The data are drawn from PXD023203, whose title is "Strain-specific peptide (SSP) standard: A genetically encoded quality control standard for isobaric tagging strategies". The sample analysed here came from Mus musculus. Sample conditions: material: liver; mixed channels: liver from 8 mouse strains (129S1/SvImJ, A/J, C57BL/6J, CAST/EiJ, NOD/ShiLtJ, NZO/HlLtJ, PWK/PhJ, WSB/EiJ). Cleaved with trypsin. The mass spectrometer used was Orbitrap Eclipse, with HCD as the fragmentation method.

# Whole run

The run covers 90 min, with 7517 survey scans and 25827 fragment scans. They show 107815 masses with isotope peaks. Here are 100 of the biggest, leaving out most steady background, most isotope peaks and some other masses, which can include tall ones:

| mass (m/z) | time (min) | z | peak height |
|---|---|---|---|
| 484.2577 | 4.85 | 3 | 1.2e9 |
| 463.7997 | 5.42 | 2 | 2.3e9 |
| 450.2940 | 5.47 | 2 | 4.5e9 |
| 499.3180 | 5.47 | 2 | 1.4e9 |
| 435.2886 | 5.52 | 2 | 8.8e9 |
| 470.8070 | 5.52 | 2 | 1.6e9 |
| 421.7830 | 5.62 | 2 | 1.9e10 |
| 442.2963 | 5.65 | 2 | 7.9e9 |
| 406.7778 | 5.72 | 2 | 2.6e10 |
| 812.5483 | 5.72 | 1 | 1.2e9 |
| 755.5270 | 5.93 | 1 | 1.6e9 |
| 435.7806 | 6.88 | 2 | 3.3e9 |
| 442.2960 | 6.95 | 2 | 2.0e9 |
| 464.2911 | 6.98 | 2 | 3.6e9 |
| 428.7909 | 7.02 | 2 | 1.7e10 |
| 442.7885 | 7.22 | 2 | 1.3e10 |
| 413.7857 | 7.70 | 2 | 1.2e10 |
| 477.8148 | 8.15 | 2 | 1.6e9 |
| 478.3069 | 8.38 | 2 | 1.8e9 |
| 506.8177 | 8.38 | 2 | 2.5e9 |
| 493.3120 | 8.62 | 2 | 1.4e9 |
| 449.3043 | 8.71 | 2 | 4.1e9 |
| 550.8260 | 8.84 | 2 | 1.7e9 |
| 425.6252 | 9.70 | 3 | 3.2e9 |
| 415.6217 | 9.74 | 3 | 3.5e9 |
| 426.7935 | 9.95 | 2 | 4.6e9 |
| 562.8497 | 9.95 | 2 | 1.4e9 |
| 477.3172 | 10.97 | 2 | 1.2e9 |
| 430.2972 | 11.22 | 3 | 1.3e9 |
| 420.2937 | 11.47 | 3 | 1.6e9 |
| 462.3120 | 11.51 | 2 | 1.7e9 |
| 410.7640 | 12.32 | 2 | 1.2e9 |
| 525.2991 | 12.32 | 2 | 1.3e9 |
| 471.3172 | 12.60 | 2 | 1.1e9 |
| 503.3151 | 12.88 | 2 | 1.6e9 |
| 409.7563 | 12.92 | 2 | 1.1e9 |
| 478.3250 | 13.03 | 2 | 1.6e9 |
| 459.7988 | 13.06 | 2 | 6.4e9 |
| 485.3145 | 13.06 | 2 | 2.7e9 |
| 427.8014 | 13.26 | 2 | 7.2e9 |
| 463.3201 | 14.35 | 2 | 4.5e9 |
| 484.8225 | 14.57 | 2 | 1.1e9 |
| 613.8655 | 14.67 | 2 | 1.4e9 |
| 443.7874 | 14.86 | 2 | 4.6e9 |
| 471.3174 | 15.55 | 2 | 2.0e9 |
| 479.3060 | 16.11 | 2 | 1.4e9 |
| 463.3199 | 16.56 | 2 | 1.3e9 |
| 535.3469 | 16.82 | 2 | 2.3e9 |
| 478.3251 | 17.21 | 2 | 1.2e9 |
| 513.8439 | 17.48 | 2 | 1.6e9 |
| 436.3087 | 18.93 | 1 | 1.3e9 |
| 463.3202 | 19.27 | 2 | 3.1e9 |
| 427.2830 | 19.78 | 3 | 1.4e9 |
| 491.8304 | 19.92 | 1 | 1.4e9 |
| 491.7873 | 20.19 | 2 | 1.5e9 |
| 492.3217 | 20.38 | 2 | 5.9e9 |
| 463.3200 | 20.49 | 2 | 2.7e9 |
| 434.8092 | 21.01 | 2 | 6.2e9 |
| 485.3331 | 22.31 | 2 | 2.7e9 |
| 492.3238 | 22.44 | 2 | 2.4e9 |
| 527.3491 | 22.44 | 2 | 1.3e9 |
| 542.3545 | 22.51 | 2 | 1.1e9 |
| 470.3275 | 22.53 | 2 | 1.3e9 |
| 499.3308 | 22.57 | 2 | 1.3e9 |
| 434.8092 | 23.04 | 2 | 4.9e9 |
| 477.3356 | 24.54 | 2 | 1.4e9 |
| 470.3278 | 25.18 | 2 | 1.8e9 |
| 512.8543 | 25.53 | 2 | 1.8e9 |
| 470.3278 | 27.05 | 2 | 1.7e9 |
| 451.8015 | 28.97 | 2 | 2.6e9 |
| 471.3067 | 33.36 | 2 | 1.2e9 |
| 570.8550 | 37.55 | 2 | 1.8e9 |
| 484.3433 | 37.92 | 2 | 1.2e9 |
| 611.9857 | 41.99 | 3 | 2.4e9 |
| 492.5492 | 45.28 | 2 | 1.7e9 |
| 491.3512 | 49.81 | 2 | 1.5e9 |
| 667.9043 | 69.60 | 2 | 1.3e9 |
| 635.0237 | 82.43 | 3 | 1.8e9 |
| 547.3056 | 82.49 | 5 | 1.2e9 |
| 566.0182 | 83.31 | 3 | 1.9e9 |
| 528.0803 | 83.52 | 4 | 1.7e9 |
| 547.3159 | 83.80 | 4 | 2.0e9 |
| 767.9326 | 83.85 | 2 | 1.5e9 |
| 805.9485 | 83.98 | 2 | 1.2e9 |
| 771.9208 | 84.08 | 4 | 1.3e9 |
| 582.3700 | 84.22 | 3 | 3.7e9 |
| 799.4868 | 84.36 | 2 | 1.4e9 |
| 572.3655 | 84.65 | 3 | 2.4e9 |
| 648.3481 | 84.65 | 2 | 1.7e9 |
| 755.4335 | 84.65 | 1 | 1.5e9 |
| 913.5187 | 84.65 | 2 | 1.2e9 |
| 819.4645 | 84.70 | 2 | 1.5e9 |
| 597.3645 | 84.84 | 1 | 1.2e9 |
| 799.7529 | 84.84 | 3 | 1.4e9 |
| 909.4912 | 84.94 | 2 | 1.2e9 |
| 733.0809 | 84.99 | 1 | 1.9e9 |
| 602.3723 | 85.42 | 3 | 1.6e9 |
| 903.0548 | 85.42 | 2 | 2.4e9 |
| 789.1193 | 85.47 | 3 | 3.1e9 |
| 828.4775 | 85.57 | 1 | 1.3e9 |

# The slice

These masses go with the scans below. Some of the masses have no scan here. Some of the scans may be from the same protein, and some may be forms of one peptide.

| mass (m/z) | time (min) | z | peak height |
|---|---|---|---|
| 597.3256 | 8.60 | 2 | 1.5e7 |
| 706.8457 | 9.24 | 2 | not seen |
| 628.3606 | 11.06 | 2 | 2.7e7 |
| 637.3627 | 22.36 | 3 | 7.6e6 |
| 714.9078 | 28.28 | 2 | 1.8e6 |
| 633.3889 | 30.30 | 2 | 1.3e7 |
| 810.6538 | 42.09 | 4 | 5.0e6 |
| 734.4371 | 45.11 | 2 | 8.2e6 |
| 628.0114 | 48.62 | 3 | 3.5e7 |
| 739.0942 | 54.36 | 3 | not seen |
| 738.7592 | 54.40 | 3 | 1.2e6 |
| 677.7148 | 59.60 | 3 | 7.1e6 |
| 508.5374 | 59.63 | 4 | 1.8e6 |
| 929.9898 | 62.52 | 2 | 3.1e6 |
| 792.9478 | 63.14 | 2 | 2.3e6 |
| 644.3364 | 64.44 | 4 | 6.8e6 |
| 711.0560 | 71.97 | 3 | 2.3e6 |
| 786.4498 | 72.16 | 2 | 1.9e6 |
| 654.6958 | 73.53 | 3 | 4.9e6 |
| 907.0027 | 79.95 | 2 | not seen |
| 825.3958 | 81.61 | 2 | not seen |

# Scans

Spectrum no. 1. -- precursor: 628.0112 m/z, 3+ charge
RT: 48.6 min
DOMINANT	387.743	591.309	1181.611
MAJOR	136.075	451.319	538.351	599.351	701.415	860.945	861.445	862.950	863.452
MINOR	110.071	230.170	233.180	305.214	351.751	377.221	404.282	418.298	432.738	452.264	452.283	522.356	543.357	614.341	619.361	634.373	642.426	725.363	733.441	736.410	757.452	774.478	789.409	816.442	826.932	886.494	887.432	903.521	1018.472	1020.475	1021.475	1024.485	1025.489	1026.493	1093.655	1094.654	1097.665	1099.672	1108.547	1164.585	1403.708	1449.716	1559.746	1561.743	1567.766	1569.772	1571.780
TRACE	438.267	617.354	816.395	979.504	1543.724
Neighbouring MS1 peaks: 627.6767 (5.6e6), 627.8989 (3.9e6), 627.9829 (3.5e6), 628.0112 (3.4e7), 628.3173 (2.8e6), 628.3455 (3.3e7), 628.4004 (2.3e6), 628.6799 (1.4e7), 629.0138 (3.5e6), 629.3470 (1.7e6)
Assigned peaks:
y1: 451.319
y2: 538.351
y3: 701.415
y4: 816.442
y5: 979.504
y6: 1108.547
b1: 404.282
b4: 774.478
b4(2+): 387.743
b5: 903.521
b5(2+): 452.264
b7: 1181.611
b7(2+): 591.309
b2-NH3: 543.357
b3-NH3: 642.426
b4-NH3: 757.452
b5-NH3: 886.494
b7-NH3: 1164.585
imm. Y: 136.075
cleaved tag: 305.214
Best match: (+304.21)-VRVDEYDYSK(+304.21), 99%
Source protein: Succinate dehydrogenase [ubiquinone] flavoprotein subunit, mitochondrial (Sdha, Q8K2B3)

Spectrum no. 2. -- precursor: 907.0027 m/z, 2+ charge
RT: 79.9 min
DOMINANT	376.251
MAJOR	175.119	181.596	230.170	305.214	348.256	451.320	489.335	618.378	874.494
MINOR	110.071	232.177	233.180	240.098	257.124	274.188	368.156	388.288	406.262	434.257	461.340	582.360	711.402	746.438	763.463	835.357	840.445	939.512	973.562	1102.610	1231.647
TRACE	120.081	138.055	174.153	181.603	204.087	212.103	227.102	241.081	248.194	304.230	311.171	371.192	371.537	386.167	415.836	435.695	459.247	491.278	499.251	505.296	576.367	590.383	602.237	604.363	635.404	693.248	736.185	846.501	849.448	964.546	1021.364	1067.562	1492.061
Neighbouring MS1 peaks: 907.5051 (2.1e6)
Assigned peaks:
y1: 451.320
y2: 582.360
y3: 711.402
y4: 840.445
y5: 939.512
b1: 376.251
b2: 489.335
b3: 618.378
b4: 746.438
b5: 874.494
b6: 973.562
b7: 1102.610
b8: 1231.647
a1: 348.256
a2: 461.340
a3: 590.383
a5: 846.501
internal-QQ: 257.124
internal-EQQ-H2O: 368.156
internal-LEQ: 371.192
internal-EQQ: 386.167
internal-LEQQ: 499.251
cleaved tag: 305.214
Best match: (+304.21)-ALEQQVEEMK(+304.21), 99%
Source protein: Myosin-9 (Myh9, Q8VDD5)

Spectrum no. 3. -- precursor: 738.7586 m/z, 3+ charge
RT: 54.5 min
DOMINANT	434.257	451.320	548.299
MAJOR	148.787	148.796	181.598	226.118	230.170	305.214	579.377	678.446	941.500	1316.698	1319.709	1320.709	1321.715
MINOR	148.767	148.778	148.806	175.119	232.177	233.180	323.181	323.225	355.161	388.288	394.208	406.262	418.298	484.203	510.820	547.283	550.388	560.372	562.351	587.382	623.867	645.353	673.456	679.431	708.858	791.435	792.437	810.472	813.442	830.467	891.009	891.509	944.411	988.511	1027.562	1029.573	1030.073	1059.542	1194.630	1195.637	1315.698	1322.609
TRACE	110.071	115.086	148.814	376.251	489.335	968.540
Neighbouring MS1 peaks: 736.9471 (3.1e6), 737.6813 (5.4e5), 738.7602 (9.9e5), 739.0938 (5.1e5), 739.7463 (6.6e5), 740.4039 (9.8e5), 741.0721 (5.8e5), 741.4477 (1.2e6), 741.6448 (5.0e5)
Assigned peaks:
y1: 451.320
y2: 550.388
y3: 679.431
y4: 810.472
y6: 968.540
y8: 1194.630
y11(2+): 891.009
b1: 434.257
b4(2+): 510.820
b6(2+): 623.867
a1: 406.262
cleaved tag: 305.214
y11(2+) iso1: 891.509
y8 iso1: 1195.637
Best match: (+304.21)-EPGK(+304.21)PEASMEVK(+304.21), 99%
Source protein: Inter-alpha-trypsin inhibitor heavy chain H2 (Itih2, Q61703)

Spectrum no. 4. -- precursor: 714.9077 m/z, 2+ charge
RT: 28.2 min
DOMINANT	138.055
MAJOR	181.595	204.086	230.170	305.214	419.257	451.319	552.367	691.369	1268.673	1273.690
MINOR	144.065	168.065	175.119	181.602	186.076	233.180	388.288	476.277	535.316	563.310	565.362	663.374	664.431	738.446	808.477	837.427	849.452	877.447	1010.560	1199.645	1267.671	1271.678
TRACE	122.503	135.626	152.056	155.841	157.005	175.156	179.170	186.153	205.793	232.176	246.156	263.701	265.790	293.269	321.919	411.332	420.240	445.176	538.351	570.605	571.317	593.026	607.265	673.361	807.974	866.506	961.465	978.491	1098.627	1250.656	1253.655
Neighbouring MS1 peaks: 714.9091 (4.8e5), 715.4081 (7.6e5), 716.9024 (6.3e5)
Assigned peaks:
y1: 451.319
y2: 552.367
y3: 738.446
y4: 866.506
y6: 1010.560
b1: 419.257
b2: 476.277
b3: 563.310
b4: 691.369
b5: 877.447
b6: 978.491
b4-H2O: 673.361
b6-NH3: 961.465
a3: 535.316
a4: 663.374
a5: 849.452
cleaved tag: 305.214
Best match: (+304.21)-NGSQWTK(+304.21), 99%
Source protein: Actin-related protein 2/3 complex subunit 1A (Arpc1a, Q9R0Q6)

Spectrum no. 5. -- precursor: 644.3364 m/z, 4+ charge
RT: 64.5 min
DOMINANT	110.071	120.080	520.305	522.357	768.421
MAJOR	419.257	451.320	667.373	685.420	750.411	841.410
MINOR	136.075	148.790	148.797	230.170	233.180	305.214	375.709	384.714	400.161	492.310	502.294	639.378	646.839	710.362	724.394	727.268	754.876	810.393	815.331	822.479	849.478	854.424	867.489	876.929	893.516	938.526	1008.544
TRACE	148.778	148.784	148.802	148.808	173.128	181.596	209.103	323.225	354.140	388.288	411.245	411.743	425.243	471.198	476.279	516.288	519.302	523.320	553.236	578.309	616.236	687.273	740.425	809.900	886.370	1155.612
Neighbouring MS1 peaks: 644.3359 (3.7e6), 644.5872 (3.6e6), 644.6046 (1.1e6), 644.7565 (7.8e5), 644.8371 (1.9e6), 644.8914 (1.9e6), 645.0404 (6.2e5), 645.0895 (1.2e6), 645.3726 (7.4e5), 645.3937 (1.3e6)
Assigned peaks:
y1: 451.320
y2: 522.357
y3: 685.420
y4: 822.479
y4(2+): 411.743
y5: 893.516
y6: 1008.544
y7: 1155.612
y7(2+): 578.309
y8(2+): 646.839
y10(2+): 754.876
y12(2+): 854.424
b1: 419.257
b2: 520.305
b3: 667.373
b4: 768.421
b5: 867.489
b6: 938.526
b10(2+): 710.362
b12(2+): 841.410
b13(2+): 876.929
y11-H2O(2+): 809.900
y11-NH3(2+): 810.393
b2-H2O: 502.294
b4-H2O: 750.411
b5-H2O: 849.478
a2: 492.310
a3: 639.378
a4: 740.425
internal-AH: 209.103
internal-SEH: 354.140
internal-HFD: 400.161
internal-HFDA: 471.198
imm. H: 110.071
imm. F: 120.080
imm. Y: 136.075
cleaved tag: 305.214
Best match: (+304.21)-NTFTVAQSEHFDAHYAK(+304.21), 99%
Source protein: Sulfotransferase 1A1 (Sult1a1, P52840)

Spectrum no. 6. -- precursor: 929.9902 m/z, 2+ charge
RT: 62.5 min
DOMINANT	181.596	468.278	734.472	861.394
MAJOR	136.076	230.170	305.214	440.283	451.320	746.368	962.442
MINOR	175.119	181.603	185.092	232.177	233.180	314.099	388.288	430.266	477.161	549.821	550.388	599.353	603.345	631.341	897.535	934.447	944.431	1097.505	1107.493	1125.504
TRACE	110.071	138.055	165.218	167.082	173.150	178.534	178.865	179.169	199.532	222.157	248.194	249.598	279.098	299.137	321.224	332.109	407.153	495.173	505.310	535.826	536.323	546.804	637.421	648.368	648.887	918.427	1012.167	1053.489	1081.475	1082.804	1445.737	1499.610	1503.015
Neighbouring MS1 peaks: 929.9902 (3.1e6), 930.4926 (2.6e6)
Assigned peaks:
y1: 451.320
y2: 550.388
y3: 637.421
y4: 734.472
y5: 897.535
b1: 468.278
b2: 631.341
b3: 746.368
b4: 861.394
b5: 962.442
b6: 1125.504
b5-H2O: 944.431
b6-H2O: 1107.493
a1: 440.283
a2: 603.345
a5: 934.447
a6: 1097.505
internal-PS-H2O: 167.082
internal-PS: 185.092
internal-YD: 279.098
internal-DDT-H2O: 314.099
internal-DDT: 332.109
internal-YDDT: 495.173
imm. Y: 136.076
cleaved tag: 305.214
Best match: (+304.21)-YYDDTYPSVK(+304.21), 99%
Source protein: Coatomer subunit zeta-1 (Copz1, P61924)

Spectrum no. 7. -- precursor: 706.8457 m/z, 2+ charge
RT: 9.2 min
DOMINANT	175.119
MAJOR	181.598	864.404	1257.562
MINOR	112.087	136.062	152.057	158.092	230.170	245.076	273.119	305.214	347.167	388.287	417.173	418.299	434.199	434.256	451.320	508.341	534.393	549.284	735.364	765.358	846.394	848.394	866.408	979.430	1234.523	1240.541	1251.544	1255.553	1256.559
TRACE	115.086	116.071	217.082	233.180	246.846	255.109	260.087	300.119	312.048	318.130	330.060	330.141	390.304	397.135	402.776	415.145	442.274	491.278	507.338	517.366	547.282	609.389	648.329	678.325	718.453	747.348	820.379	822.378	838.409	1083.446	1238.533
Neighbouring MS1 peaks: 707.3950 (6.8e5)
Assigned peaks:
y1: 175.119
y3: 347.167
y4: 434.199
y5: 547.282
y6: 648.329
y7: 735.364
y8: 864.404
y9: 979.430
b1: 434.256
b2: 549.284
b3: 678.325
b4: 765.358
b5: 866.408
y1-NH3: 158.092
y2-NH3: 273.119
y3-NH3: 330.141
y4-NH3: 417.173
y8-H2O: 846.394
b4-H2O: 747.348
b5-H2O: 848.394
a5: 838.409
internal-ES: 217.082
internal-DE: 245.076
internal-SGD: 260.087
internal-EST-H2O: 300.119
internal-EST: 318.130
imm. R-NH3: 112.087
cleaved tag: 305.214
Best match: (+304.21)-EDESTISGDR, 99%
Source protein: Myosin phosphatase Rho-interacting protein (Mprip, P97434)

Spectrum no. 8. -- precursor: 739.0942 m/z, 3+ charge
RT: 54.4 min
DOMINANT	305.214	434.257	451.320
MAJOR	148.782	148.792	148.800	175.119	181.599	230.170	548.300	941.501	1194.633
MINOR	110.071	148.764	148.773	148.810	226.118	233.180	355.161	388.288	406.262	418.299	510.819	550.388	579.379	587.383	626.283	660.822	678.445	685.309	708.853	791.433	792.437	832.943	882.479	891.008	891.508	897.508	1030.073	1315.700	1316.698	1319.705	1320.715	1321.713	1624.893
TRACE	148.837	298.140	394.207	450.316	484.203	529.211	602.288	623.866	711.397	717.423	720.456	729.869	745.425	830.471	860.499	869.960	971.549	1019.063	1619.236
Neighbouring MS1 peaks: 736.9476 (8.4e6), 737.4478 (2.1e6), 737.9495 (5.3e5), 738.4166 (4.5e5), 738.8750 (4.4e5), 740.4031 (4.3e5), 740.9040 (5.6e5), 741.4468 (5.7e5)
Assigned peaks:
y1: 451.320
y2: 550.388
y5: 897.508
y8: 1194.633
y11(2+): 891.008
b1: 434.257
b4(2+): 510.819
b6(2+): 623.866
b10(2+): 832.943
b11(2+): 882.479
a1: 406.262
internal-PEA: 298.140
internal-PGK(+304.21): 587.383
cleaved tag: 305.214
y11(2+) iso1: 891.508
Best match: (+304.21)-EPGK(+304.21)PEASMEVK(+304.21) selected as M+1, 99%
Source protein: Inter-alpha-trypsin inhibitor heavy chain H2 (Itih2, Q61703)

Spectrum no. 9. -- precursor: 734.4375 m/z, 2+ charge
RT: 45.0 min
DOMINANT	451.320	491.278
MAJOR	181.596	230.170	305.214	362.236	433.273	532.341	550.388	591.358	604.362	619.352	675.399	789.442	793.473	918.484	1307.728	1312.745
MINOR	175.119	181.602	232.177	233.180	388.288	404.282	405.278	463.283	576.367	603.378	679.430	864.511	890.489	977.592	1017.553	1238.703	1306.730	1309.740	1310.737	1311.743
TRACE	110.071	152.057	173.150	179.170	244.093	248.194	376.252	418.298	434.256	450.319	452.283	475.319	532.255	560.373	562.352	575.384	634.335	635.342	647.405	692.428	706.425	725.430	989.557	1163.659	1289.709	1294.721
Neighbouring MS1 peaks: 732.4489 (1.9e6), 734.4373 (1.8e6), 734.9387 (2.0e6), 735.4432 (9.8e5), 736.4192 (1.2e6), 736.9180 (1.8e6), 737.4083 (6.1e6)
Assigned peaks:
y1: 451.320
y2: 550.388
y3: 679.430
y4: 793.473
y5: 864.511
y6: 977.592
b1: 362.236
b2: 491.278
b3: 604.362
b4: 675.399
b5: 789.442
b6: 918.484
b7: 1017.553
a2: 463.283
a3: 576.367
a4: 647.405
a6: 890.489
a7: 989.557
parent-H2O(2+): 725.430
internal-NE: 244.093
cleaved tag: 305.214
Best match: (+304.21)-GELANEVK(+304.21), 99%
Source protein: Myosin-9 (Myh9, Q8VDD5)

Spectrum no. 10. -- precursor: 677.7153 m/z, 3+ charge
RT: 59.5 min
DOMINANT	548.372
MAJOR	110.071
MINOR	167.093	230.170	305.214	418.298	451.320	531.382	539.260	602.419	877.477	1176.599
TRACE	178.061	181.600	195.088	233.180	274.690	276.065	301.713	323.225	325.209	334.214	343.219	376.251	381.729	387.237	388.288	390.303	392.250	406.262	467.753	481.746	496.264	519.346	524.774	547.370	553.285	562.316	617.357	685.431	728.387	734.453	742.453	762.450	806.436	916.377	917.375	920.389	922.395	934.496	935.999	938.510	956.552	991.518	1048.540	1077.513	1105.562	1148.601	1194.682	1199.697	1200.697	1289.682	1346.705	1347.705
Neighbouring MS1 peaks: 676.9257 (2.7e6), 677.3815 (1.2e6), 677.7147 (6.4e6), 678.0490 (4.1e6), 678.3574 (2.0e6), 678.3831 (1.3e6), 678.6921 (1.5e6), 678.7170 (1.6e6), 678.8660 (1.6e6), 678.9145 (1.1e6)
Assigned peaks:
y1: 451.320
y2: 548.372
y2(2+): 274.690
y3: 685.431
y3(2+): 343.219
y4: 742.453
b1: 418.298
b2: 531.382
b3: 602.419
b4: 762.450
b5: 877.477
b6: 934.496
b7: 991.518
b8: 1048.540
b9: 1105.562
b10: 1176.599
b11: 1289.682
b12: 1346.705
a1: 390.303
a4: 734.453
a10: 1148.601
internal-GH-CO: 167.093
internal-GH: 195.088
internal-C(+57.02)D: 276.065
imm. H: 110.071
cleaved tag: 305.214
b12 iso1: 1347.705
Best match: (+304.21)-IIAC(+57.02)DGGGGALGHPK(+304.21), 99%
Source protein: NADH dehydrogenase [ubiquinone] iron-sulfur protein 6, mitochondrial (Ndufs6, P52503)

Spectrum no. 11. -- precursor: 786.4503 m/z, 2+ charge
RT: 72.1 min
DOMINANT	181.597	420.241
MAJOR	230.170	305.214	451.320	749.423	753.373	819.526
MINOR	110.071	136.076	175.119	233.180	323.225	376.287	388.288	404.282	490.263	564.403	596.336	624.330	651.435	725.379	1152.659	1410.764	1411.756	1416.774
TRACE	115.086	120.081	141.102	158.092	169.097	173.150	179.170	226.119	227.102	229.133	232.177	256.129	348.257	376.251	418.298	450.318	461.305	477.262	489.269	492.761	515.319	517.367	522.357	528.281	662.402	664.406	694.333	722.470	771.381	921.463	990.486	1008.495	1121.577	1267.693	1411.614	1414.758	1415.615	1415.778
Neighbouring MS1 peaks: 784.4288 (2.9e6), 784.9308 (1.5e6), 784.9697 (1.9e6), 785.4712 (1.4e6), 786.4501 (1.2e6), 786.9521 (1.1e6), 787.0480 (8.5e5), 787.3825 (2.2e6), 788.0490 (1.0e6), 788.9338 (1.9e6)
Assigned peaks:
y1: 451.320
y2: 564.403
y3: 651.435
y4: 722.470
y5: 819.526
y8: 1152.659
b1: 420.241
b2: 477.262
b3: 624.330
b4: 753.373
b6: 921.463
b7: 1008.495
b8: 1121.577
b7-H2O: 990.486
a3: 596.336
a4: 725.379
internal-PAS: 256.129
imm. F: 120.081
cleaved tag: 305.214
Best match: (+304.21)-N(+0.98)GFEPASLK(+304.21), 99%
Source protein: Myosin-9 (Myh9, Q8VDD5)

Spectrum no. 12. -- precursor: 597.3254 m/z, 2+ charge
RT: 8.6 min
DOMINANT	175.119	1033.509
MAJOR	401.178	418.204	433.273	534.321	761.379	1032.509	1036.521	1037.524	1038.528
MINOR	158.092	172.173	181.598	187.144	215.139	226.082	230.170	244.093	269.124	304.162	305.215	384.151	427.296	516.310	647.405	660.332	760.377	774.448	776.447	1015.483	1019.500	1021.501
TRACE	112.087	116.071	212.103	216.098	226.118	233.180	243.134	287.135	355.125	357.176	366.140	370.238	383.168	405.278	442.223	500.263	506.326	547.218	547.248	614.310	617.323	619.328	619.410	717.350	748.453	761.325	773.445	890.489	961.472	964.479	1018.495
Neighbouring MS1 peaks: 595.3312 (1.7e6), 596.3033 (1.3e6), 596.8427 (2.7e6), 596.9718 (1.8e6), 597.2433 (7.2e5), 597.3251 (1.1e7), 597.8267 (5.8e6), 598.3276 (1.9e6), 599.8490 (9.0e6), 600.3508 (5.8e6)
Assigned peaks:
y1: 175.119
y2: 304.162
y3: 418.204
y4: 547.248
y5: 660.332
y6: 761.379
b1: 433.273
b2: 534.321
b3: 647.405
b4: 776.447
b5: 890.489
y1-NH3: 158.092
y2-NH3: 287.135
y3-NH3: 401.178
b2-H2O: 516.310
a1: 405.278
a2: 506.326
a3: 619.410
a4: 748.453
internal-TL-CO: 187.144
internal-TL: 215.139
internal-EN-CO: 216.098
internal-EN-H2O: 226.082
internal-LE: 243.134
internal-EN: 244.093
internal-LEN: 357.176
imm. R-NH3: 112.087
cleaved tag: 305.215
Best match: (+304.21)-QTLENER, 99%
Source protein: Myosin-9 (Myh9, Q8VDD5)

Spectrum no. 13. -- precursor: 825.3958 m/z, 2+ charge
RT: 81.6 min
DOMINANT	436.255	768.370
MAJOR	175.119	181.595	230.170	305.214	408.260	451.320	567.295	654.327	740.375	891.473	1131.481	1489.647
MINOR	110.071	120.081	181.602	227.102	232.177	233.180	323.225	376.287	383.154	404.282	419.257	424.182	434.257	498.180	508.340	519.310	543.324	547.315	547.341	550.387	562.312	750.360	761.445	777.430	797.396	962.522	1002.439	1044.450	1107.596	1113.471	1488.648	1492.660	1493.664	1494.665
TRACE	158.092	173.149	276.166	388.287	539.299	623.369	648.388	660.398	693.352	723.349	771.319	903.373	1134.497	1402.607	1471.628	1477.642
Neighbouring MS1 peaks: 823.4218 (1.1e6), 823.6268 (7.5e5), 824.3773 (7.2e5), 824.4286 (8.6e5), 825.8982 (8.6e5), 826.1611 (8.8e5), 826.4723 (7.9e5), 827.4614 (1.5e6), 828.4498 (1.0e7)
Assigned peaks: none made
Best match: none found

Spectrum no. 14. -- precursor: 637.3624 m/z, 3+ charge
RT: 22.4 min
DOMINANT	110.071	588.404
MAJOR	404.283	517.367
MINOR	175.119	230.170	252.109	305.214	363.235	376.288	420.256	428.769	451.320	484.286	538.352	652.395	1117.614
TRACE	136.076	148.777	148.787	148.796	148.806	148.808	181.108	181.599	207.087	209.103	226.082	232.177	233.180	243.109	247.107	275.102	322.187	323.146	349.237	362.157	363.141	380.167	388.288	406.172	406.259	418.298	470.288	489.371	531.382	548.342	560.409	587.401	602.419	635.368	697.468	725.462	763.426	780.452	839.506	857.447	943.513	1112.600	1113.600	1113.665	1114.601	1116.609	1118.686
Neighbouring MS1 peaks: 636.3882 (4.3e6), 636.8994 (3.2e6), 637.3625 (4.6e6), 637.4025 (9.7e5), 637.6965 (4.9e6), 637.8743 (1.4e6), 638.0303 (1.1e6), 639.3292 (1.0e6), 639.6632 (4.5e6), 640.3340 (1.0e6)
Assigned peaks:
y1: 451.320
y2: 538.352
y3: 652.395
y4: 780.452
y5: 943.513
b1: 404.283
b2: 517.367
b3: 588.404
b4: 725.462
b4(2+): 363.235
b5: 839.506
b5(2+): 420.256
b6(2+): 484.286
y3-NH3: 635.368
y4-NH3: 763.426
b7-NH3: 1113.600
a1: 376.288
a2: 489.371
a3: 560.409
a4: 697.468
internal-AH-CO: 181.108
internal-AH: 209.103
internal-NQ: 243.109
internal-HN: 252.109
internal-IAH: 322.187
internal-AHN: 323.146
internal-HNQ: 380.167
internal-NQY: 406.172
imm. H: 110.071
imm. Y: 136.076
cleaved tag: 305.214
b7-NH3 iso1: 1114.601
Best match: (+304.21)-VIAHNQYQNSK(+304.21), 99%
Source protein: 5-formyltetrahydrofolate cyclo-ligase (Mthfs, Q9D110)

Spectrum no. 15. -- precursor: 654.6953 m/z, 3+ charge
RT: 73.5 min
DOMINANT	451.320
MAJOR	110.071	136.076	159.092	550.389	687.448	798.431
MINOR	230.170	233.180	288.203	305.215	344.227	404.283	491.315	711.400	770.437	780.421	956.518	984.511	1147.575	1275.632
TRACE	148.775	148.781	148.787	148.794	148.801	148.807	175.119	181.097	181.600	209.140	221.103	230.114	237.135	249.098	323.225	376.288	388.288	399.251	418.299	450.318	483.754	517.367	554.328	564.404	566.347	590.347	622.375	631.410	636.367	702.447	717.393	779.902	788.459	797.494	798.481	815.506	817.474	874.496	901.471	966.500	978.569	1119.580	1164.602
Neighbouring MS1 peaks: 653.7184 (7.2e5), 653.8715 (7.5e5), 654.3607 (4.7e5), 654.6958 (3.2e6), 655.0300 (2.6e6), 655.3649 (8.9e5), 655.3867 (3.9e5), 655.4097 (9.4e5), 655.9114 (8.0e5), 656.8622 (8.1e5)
Assigned peaks:
y1: 451.320
y2: 550.389
y3: 687.448
y3(2+): 344.227
y4: 815.506
y5: 978.569
y10(2+): 779.902
b1: 404.283
b2: 491.315
b4: 711.400
b5: 798.431
b6: 984.511
b7: 1147.575
b8: 1275.632
y4-H2O: 797.494
y4-NH3: 798.481
b3-H2O: 636.367
b5-H2O: 780.421
b6-H2O: 966.500
a1: 376.288
a5: 770.437
a6: 956.518
a7: 1119.580
internal-HV-CO: 209.140
internal-HV: 237.135
imm. H: 110.071
imm. Y: 136.076
imm. W: 159.092
cleaved tag: 305.215
Best match: (+304.21)-VSYGSWYQHVK(+304.21), 99%
Source protein: Sulfotransferase 1A1 (Sult1a1, P52840)

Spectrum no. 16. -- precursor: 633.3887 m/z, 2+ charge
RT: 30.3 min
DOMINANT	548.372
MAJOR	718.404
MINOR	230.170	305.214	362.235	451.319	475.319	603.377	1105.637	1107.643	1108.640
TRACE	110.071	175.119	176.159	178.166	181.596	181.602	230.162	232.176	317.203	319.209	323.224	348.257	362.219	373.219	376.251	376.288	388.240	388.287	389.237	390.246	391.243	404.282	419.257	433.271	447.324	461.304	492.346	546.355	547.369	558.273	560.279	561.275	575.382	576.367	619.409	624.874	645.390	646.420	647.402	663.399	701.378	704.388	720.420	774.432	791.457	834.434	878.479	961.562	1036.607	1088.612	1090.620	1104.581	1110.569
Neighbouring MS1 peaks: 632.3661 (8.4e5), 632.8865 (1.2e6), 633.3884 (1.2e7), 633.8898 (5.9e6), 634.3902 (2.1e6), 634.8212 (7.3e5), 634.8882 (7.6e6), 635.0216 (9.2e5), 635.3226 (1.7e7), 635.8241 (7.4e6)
Assigned peaks:
y1: 451.319
y2: 548.372
y3: 663.399
b1: 362.235
b2: 419.257
b4: 603.377
b5: 718.404
y3-H2O: 645.390
a4: 575.382
parent-NH3(2+): 624.874
cleaved tag: 305.214
Best match: (+304.21)-GGLADPK(+304.21), 98%
Source protein: ENSMUSG00000073540 protein (1700025G04Rik, Q8K3D0)

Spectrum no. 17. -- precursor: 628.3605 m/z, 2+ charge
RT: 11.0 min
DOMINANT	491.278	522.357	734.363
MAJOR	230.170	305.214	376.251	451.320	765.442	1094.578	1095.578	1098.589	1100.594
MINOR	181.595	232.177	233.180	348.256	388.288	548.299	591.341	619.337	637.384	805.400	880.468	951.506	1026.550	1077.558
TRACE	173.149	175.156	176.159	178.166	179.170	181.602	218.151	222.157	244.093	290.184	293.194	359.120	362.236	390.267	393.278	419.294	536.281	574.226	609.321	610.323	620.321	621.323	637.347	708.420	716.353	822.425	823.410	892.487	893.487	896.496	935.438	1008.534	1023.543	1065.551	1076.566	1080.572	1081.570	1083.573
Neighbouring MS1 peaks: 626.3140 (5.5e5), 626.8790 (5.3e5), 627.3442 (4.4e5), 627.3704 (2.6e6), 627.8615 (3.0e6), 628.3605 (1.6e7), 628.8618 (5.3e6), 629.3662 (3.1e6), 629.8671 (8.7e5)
Assigned peaks:
y1: 451.320
y2: 522.357
y3: 637.384
y4: 708.420
y5: 765.442
y6: 880.468
b1: 376.251
b2: 491.278
b3: 548.299
b4: 619.337
b5: 734.363
b6: 805.400
b5-H2O: 716.353
a1: 348.256
a4: 591.341
internal-DGA: 244.093
internal-DGAD: 359.120
cleaved tag: 305.214
Best match: (+304.21)-ADGADAK(+304.21), 99%
Source protein: Myosin-9 (Myh9, Q8VDD5)

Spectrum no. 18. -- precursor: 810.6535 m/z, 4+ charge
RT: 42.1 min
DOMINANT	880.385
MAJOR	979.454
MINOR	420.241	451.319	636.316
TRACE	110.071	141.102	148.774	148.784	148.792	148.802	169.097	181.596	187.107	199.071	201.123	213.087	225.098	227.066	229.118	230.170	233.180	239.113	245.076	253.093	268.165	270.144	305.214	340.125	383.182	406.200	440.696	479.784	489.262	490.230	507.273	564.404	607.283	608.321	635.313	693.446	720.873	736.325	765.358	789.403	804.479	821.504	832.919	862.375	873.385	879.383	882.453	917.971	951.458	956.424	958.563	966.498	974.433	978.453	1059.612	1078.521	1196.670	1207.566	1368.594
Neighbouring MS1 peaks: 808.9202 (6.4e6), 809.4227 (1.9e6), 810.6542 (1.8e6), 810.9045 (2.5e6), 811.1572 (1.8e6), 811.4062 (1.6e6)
Assigned peaks:
y1: 451.319
y2: 564.404
y3: 693.446
y4: 821.504
y5: 958.563
y5(2+): 479.784
y6: 1059.612
y7: 1196.670
y9(2+): 720.873
y10(2+): 789.403
y11(2+): 832.919
y12(2+): 882.453
y13(2+): 917.971
y14(2+): 966.498
b1: 420.241
b2: 507.273
b3: 636.316
b4: 765.358
b5: 880.385
b6: 979.454
b7: 1078.521
b8: 1207.566
y4-NH3: 804.479
b2-H2O: 489.262
b5-H2O: 862.375
a3: 608.321
a6: 951.458
internal-PA-CO: 141.102
internal-PA: 169.097
internal-VS: 187.107
internal-VE-CO: 201.123
internal-SH: 225.098
internal-ED-H2O: 227.066
internal-VE: 229.118
internal-HT: 239.113
internal-ED: 245.076
internal-HD: 253.093
internal-PAV: 268.165
internal-TPA: 270.144
internal-SHD: 340.125
internal-PAVSHD: 607.283
imm. H: 110.071
cleaved tag: 305.214
Best match: (+304.21)-DSEEDVVETPAVSHDEHTHQEIK(+304.21), 99%
Source protein: Lipoamide acyltransferase component of branched-chain alpha-keto acid dehydrogenase complex, mitochondrial (Dbt, P53395)

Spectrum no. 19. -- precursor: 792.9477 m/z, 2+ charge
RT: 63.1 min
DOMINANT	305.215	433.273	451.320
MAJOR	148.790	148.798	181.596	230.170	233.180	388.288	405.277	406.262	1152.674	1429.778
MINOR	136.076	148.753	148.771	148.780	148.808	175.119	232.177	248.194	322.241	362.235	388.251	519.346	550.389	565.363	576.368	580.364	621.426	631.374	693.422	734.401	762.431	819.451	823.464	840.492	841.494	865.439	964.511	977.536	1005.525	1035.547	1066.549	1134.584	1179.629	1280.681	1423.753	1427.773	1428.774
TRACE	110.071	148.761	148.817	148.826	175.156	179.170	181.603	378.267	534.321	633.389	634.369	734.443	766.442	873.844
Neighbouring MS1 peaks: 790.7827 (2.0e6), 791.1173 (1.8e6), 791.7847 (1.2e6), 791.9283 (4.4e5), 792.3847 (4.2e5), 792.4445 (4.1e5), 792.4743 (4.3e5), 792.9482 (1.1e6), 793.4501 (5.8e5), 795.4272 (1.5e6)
Assigned peaks:
y1: 451.320
y2: 580.364
y3: 766.442
y4: 823.464
y7: 1066.549
y8: 1179.629
b1: 406.262
b2: 519.346
b3: 576.368
b4: 633.389
b5: 762.431
b6: 819.451
b7: 1005.525
b8: 1134.584
a1: 378.267
a7: 977.536
cleaved tag: 305.215
Best match: (+304.21)-TLGGEGWEK(+304.21), 99%
Source protein: FAD synthase (Flad1, Q8R123)

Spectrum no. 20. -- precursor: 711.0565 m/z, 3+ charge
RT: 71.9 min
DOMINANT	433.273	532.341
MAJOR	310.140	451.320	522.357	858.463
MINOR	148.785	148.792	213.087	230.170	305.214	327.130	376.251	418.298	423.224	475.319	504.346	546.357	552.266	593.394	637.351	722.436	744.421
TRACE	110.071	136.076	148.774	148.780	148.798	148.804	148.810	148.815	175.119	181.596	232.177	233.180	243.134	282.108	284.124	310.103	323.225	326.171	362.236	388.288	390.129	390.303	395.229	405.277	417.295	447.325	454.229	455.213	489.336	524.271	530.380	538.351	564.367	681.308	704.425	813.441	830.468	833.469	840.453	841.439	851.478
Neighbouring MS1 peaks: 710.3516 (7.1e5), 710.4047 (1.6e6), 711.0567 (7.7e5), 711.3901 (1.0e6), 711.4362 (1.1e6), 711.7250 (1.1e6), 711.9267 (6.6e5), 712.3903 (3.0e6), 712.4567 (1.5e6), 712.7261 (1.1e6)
Assigned peaks:
y1: 451.320
y2: 522.357
y3: 593.394
y4: 722.436
y5: 851.478
y9(2+): 637.351
b1: 433.273
b2: 532.341
b4: 744.421
b5: 858.463
y4-H2O: 704.425
y5-H2O: 833.469
b5-H2O: 840.453
b5-NH3: 841.439
a1: 405.277
a2: 504.346
a5: 830.468
internal-PD: 213.087
internal-LE: 243.134
internal-PPD: 310.140
internal-PDL: 326.171
internal-PDN: 327.130
internal-PPDL: 423.224
internal-PDLE: 455.213
internal-PPDLE: 552.266
internal-PPDLEE: 681.308
cleaved tag: 305.214
Best match: (+304.21)-QVPDNPPDLEEAAK(+304.21), 99%
Source protein: Isoform IIB2 of Low affinity immunoglobulin gamma Fc region receptor II (Fcgr2, P08101-2)

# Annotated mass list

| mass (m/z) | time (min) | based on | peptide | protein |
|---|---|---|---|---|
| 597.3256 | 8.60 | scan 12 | (+304.21)-QTLENER | Myh9 |
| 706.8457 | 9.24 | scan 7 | (+304.21)-EDESTISGDR | Mprip |
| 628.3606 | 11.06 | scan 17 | (+304.21)-ADGADAK(+304.21) | Myh9 |
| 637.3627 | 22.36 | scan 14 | (+304.21)-VIAHNQYQNSK(+304.21) | Mthfs |
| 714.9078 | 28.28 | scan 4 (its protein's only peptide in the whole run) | (+304.21)-NGSQWTK(+304.21) | Arpc1a (rests on one peptide) |
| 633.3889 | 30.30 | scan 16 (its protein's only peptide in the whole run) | (+304.21)-GGLADPK(+304.21) | ENSMUSG00000073540 protein (Q8K3D0) (rests on one peptide) |
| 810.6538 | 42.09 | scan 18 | (+304.21)-DSEEDVVETPAVSHDEHTHQEIK(+304.21) | Dbt |
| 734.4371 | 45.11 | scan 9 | (+304.21)-GELANEVK(+304.21) | Myh9 |
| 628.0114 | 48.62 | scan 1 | (+304.21)-VRVDEYDYSK(+304.21) | Sdha |
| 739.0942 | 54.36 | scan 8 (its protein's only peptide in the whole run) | (+304.21)-EPGK(+304.21)PEASMEVK(+304.21) selected as M+1 | Itih2 (rests on one peptide) |
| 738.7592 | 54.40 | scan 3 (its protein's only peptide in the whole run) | (+304.21)-EPGK(+304.21)PEASMEVK(+304.21) | Itih2 (rests on one peptide) |
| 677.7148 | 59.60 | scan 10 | (+304.21)-IIAC(+57.02)DGGGGALGHPK(+304.21) | Ndufs6 |
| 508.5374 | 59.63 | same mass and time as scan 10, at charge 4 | (+304.21)-IIAC(+57.02)DGGGGALGHPK(+304.21) | Ndufs6 |
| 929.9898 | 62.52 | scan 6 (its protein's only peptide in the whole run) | (+304.21)-YYDDTYPSVK(+304.21) | Copz1 (rests on one peptide) |
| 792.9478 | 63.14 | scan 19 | (+304.21)-TLGGEGWEK(+304.21) | Flad1 |
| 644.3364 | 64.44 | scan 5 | (+304.21)-NTFTVAQSEHFDAHYAK(+304.21) | Sult1a1 |
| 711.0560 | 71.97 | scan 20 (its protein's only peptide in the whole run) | (+304.21)-QVPDNPPDLEEAAK(+304.21) | Fcgr2 (rests on one peptide) |
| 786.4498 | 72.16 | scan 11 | (+304.21)-N(+0.98)GFEPASLK(+304.21) | Myh9 |
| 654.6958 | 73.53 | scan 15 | (+304.21)-VSYGSWYQHVK(+304.21) | Sult1a1 |
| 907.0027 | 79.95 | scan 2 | (+304.21)-ALEQQVEEMK(+304.21) | Myh9 |
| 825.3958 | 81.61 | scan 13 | no label | - |

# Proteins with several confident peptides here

- Scans 2, 9, 11, 12 and 17: 5 peptides of Myosin-9 (Myh9, Q8VDD5). These scans cover residues 39-47, 1220-1234, 1529-1538 and 1951-1957 of its 1960 residues.
- Scans 5 and 15: 2 peptides of Sulfotransferase 1A1 (Sult1a1, P52840). These scans cover residues 163-173 and 262-278 of its 291 residues.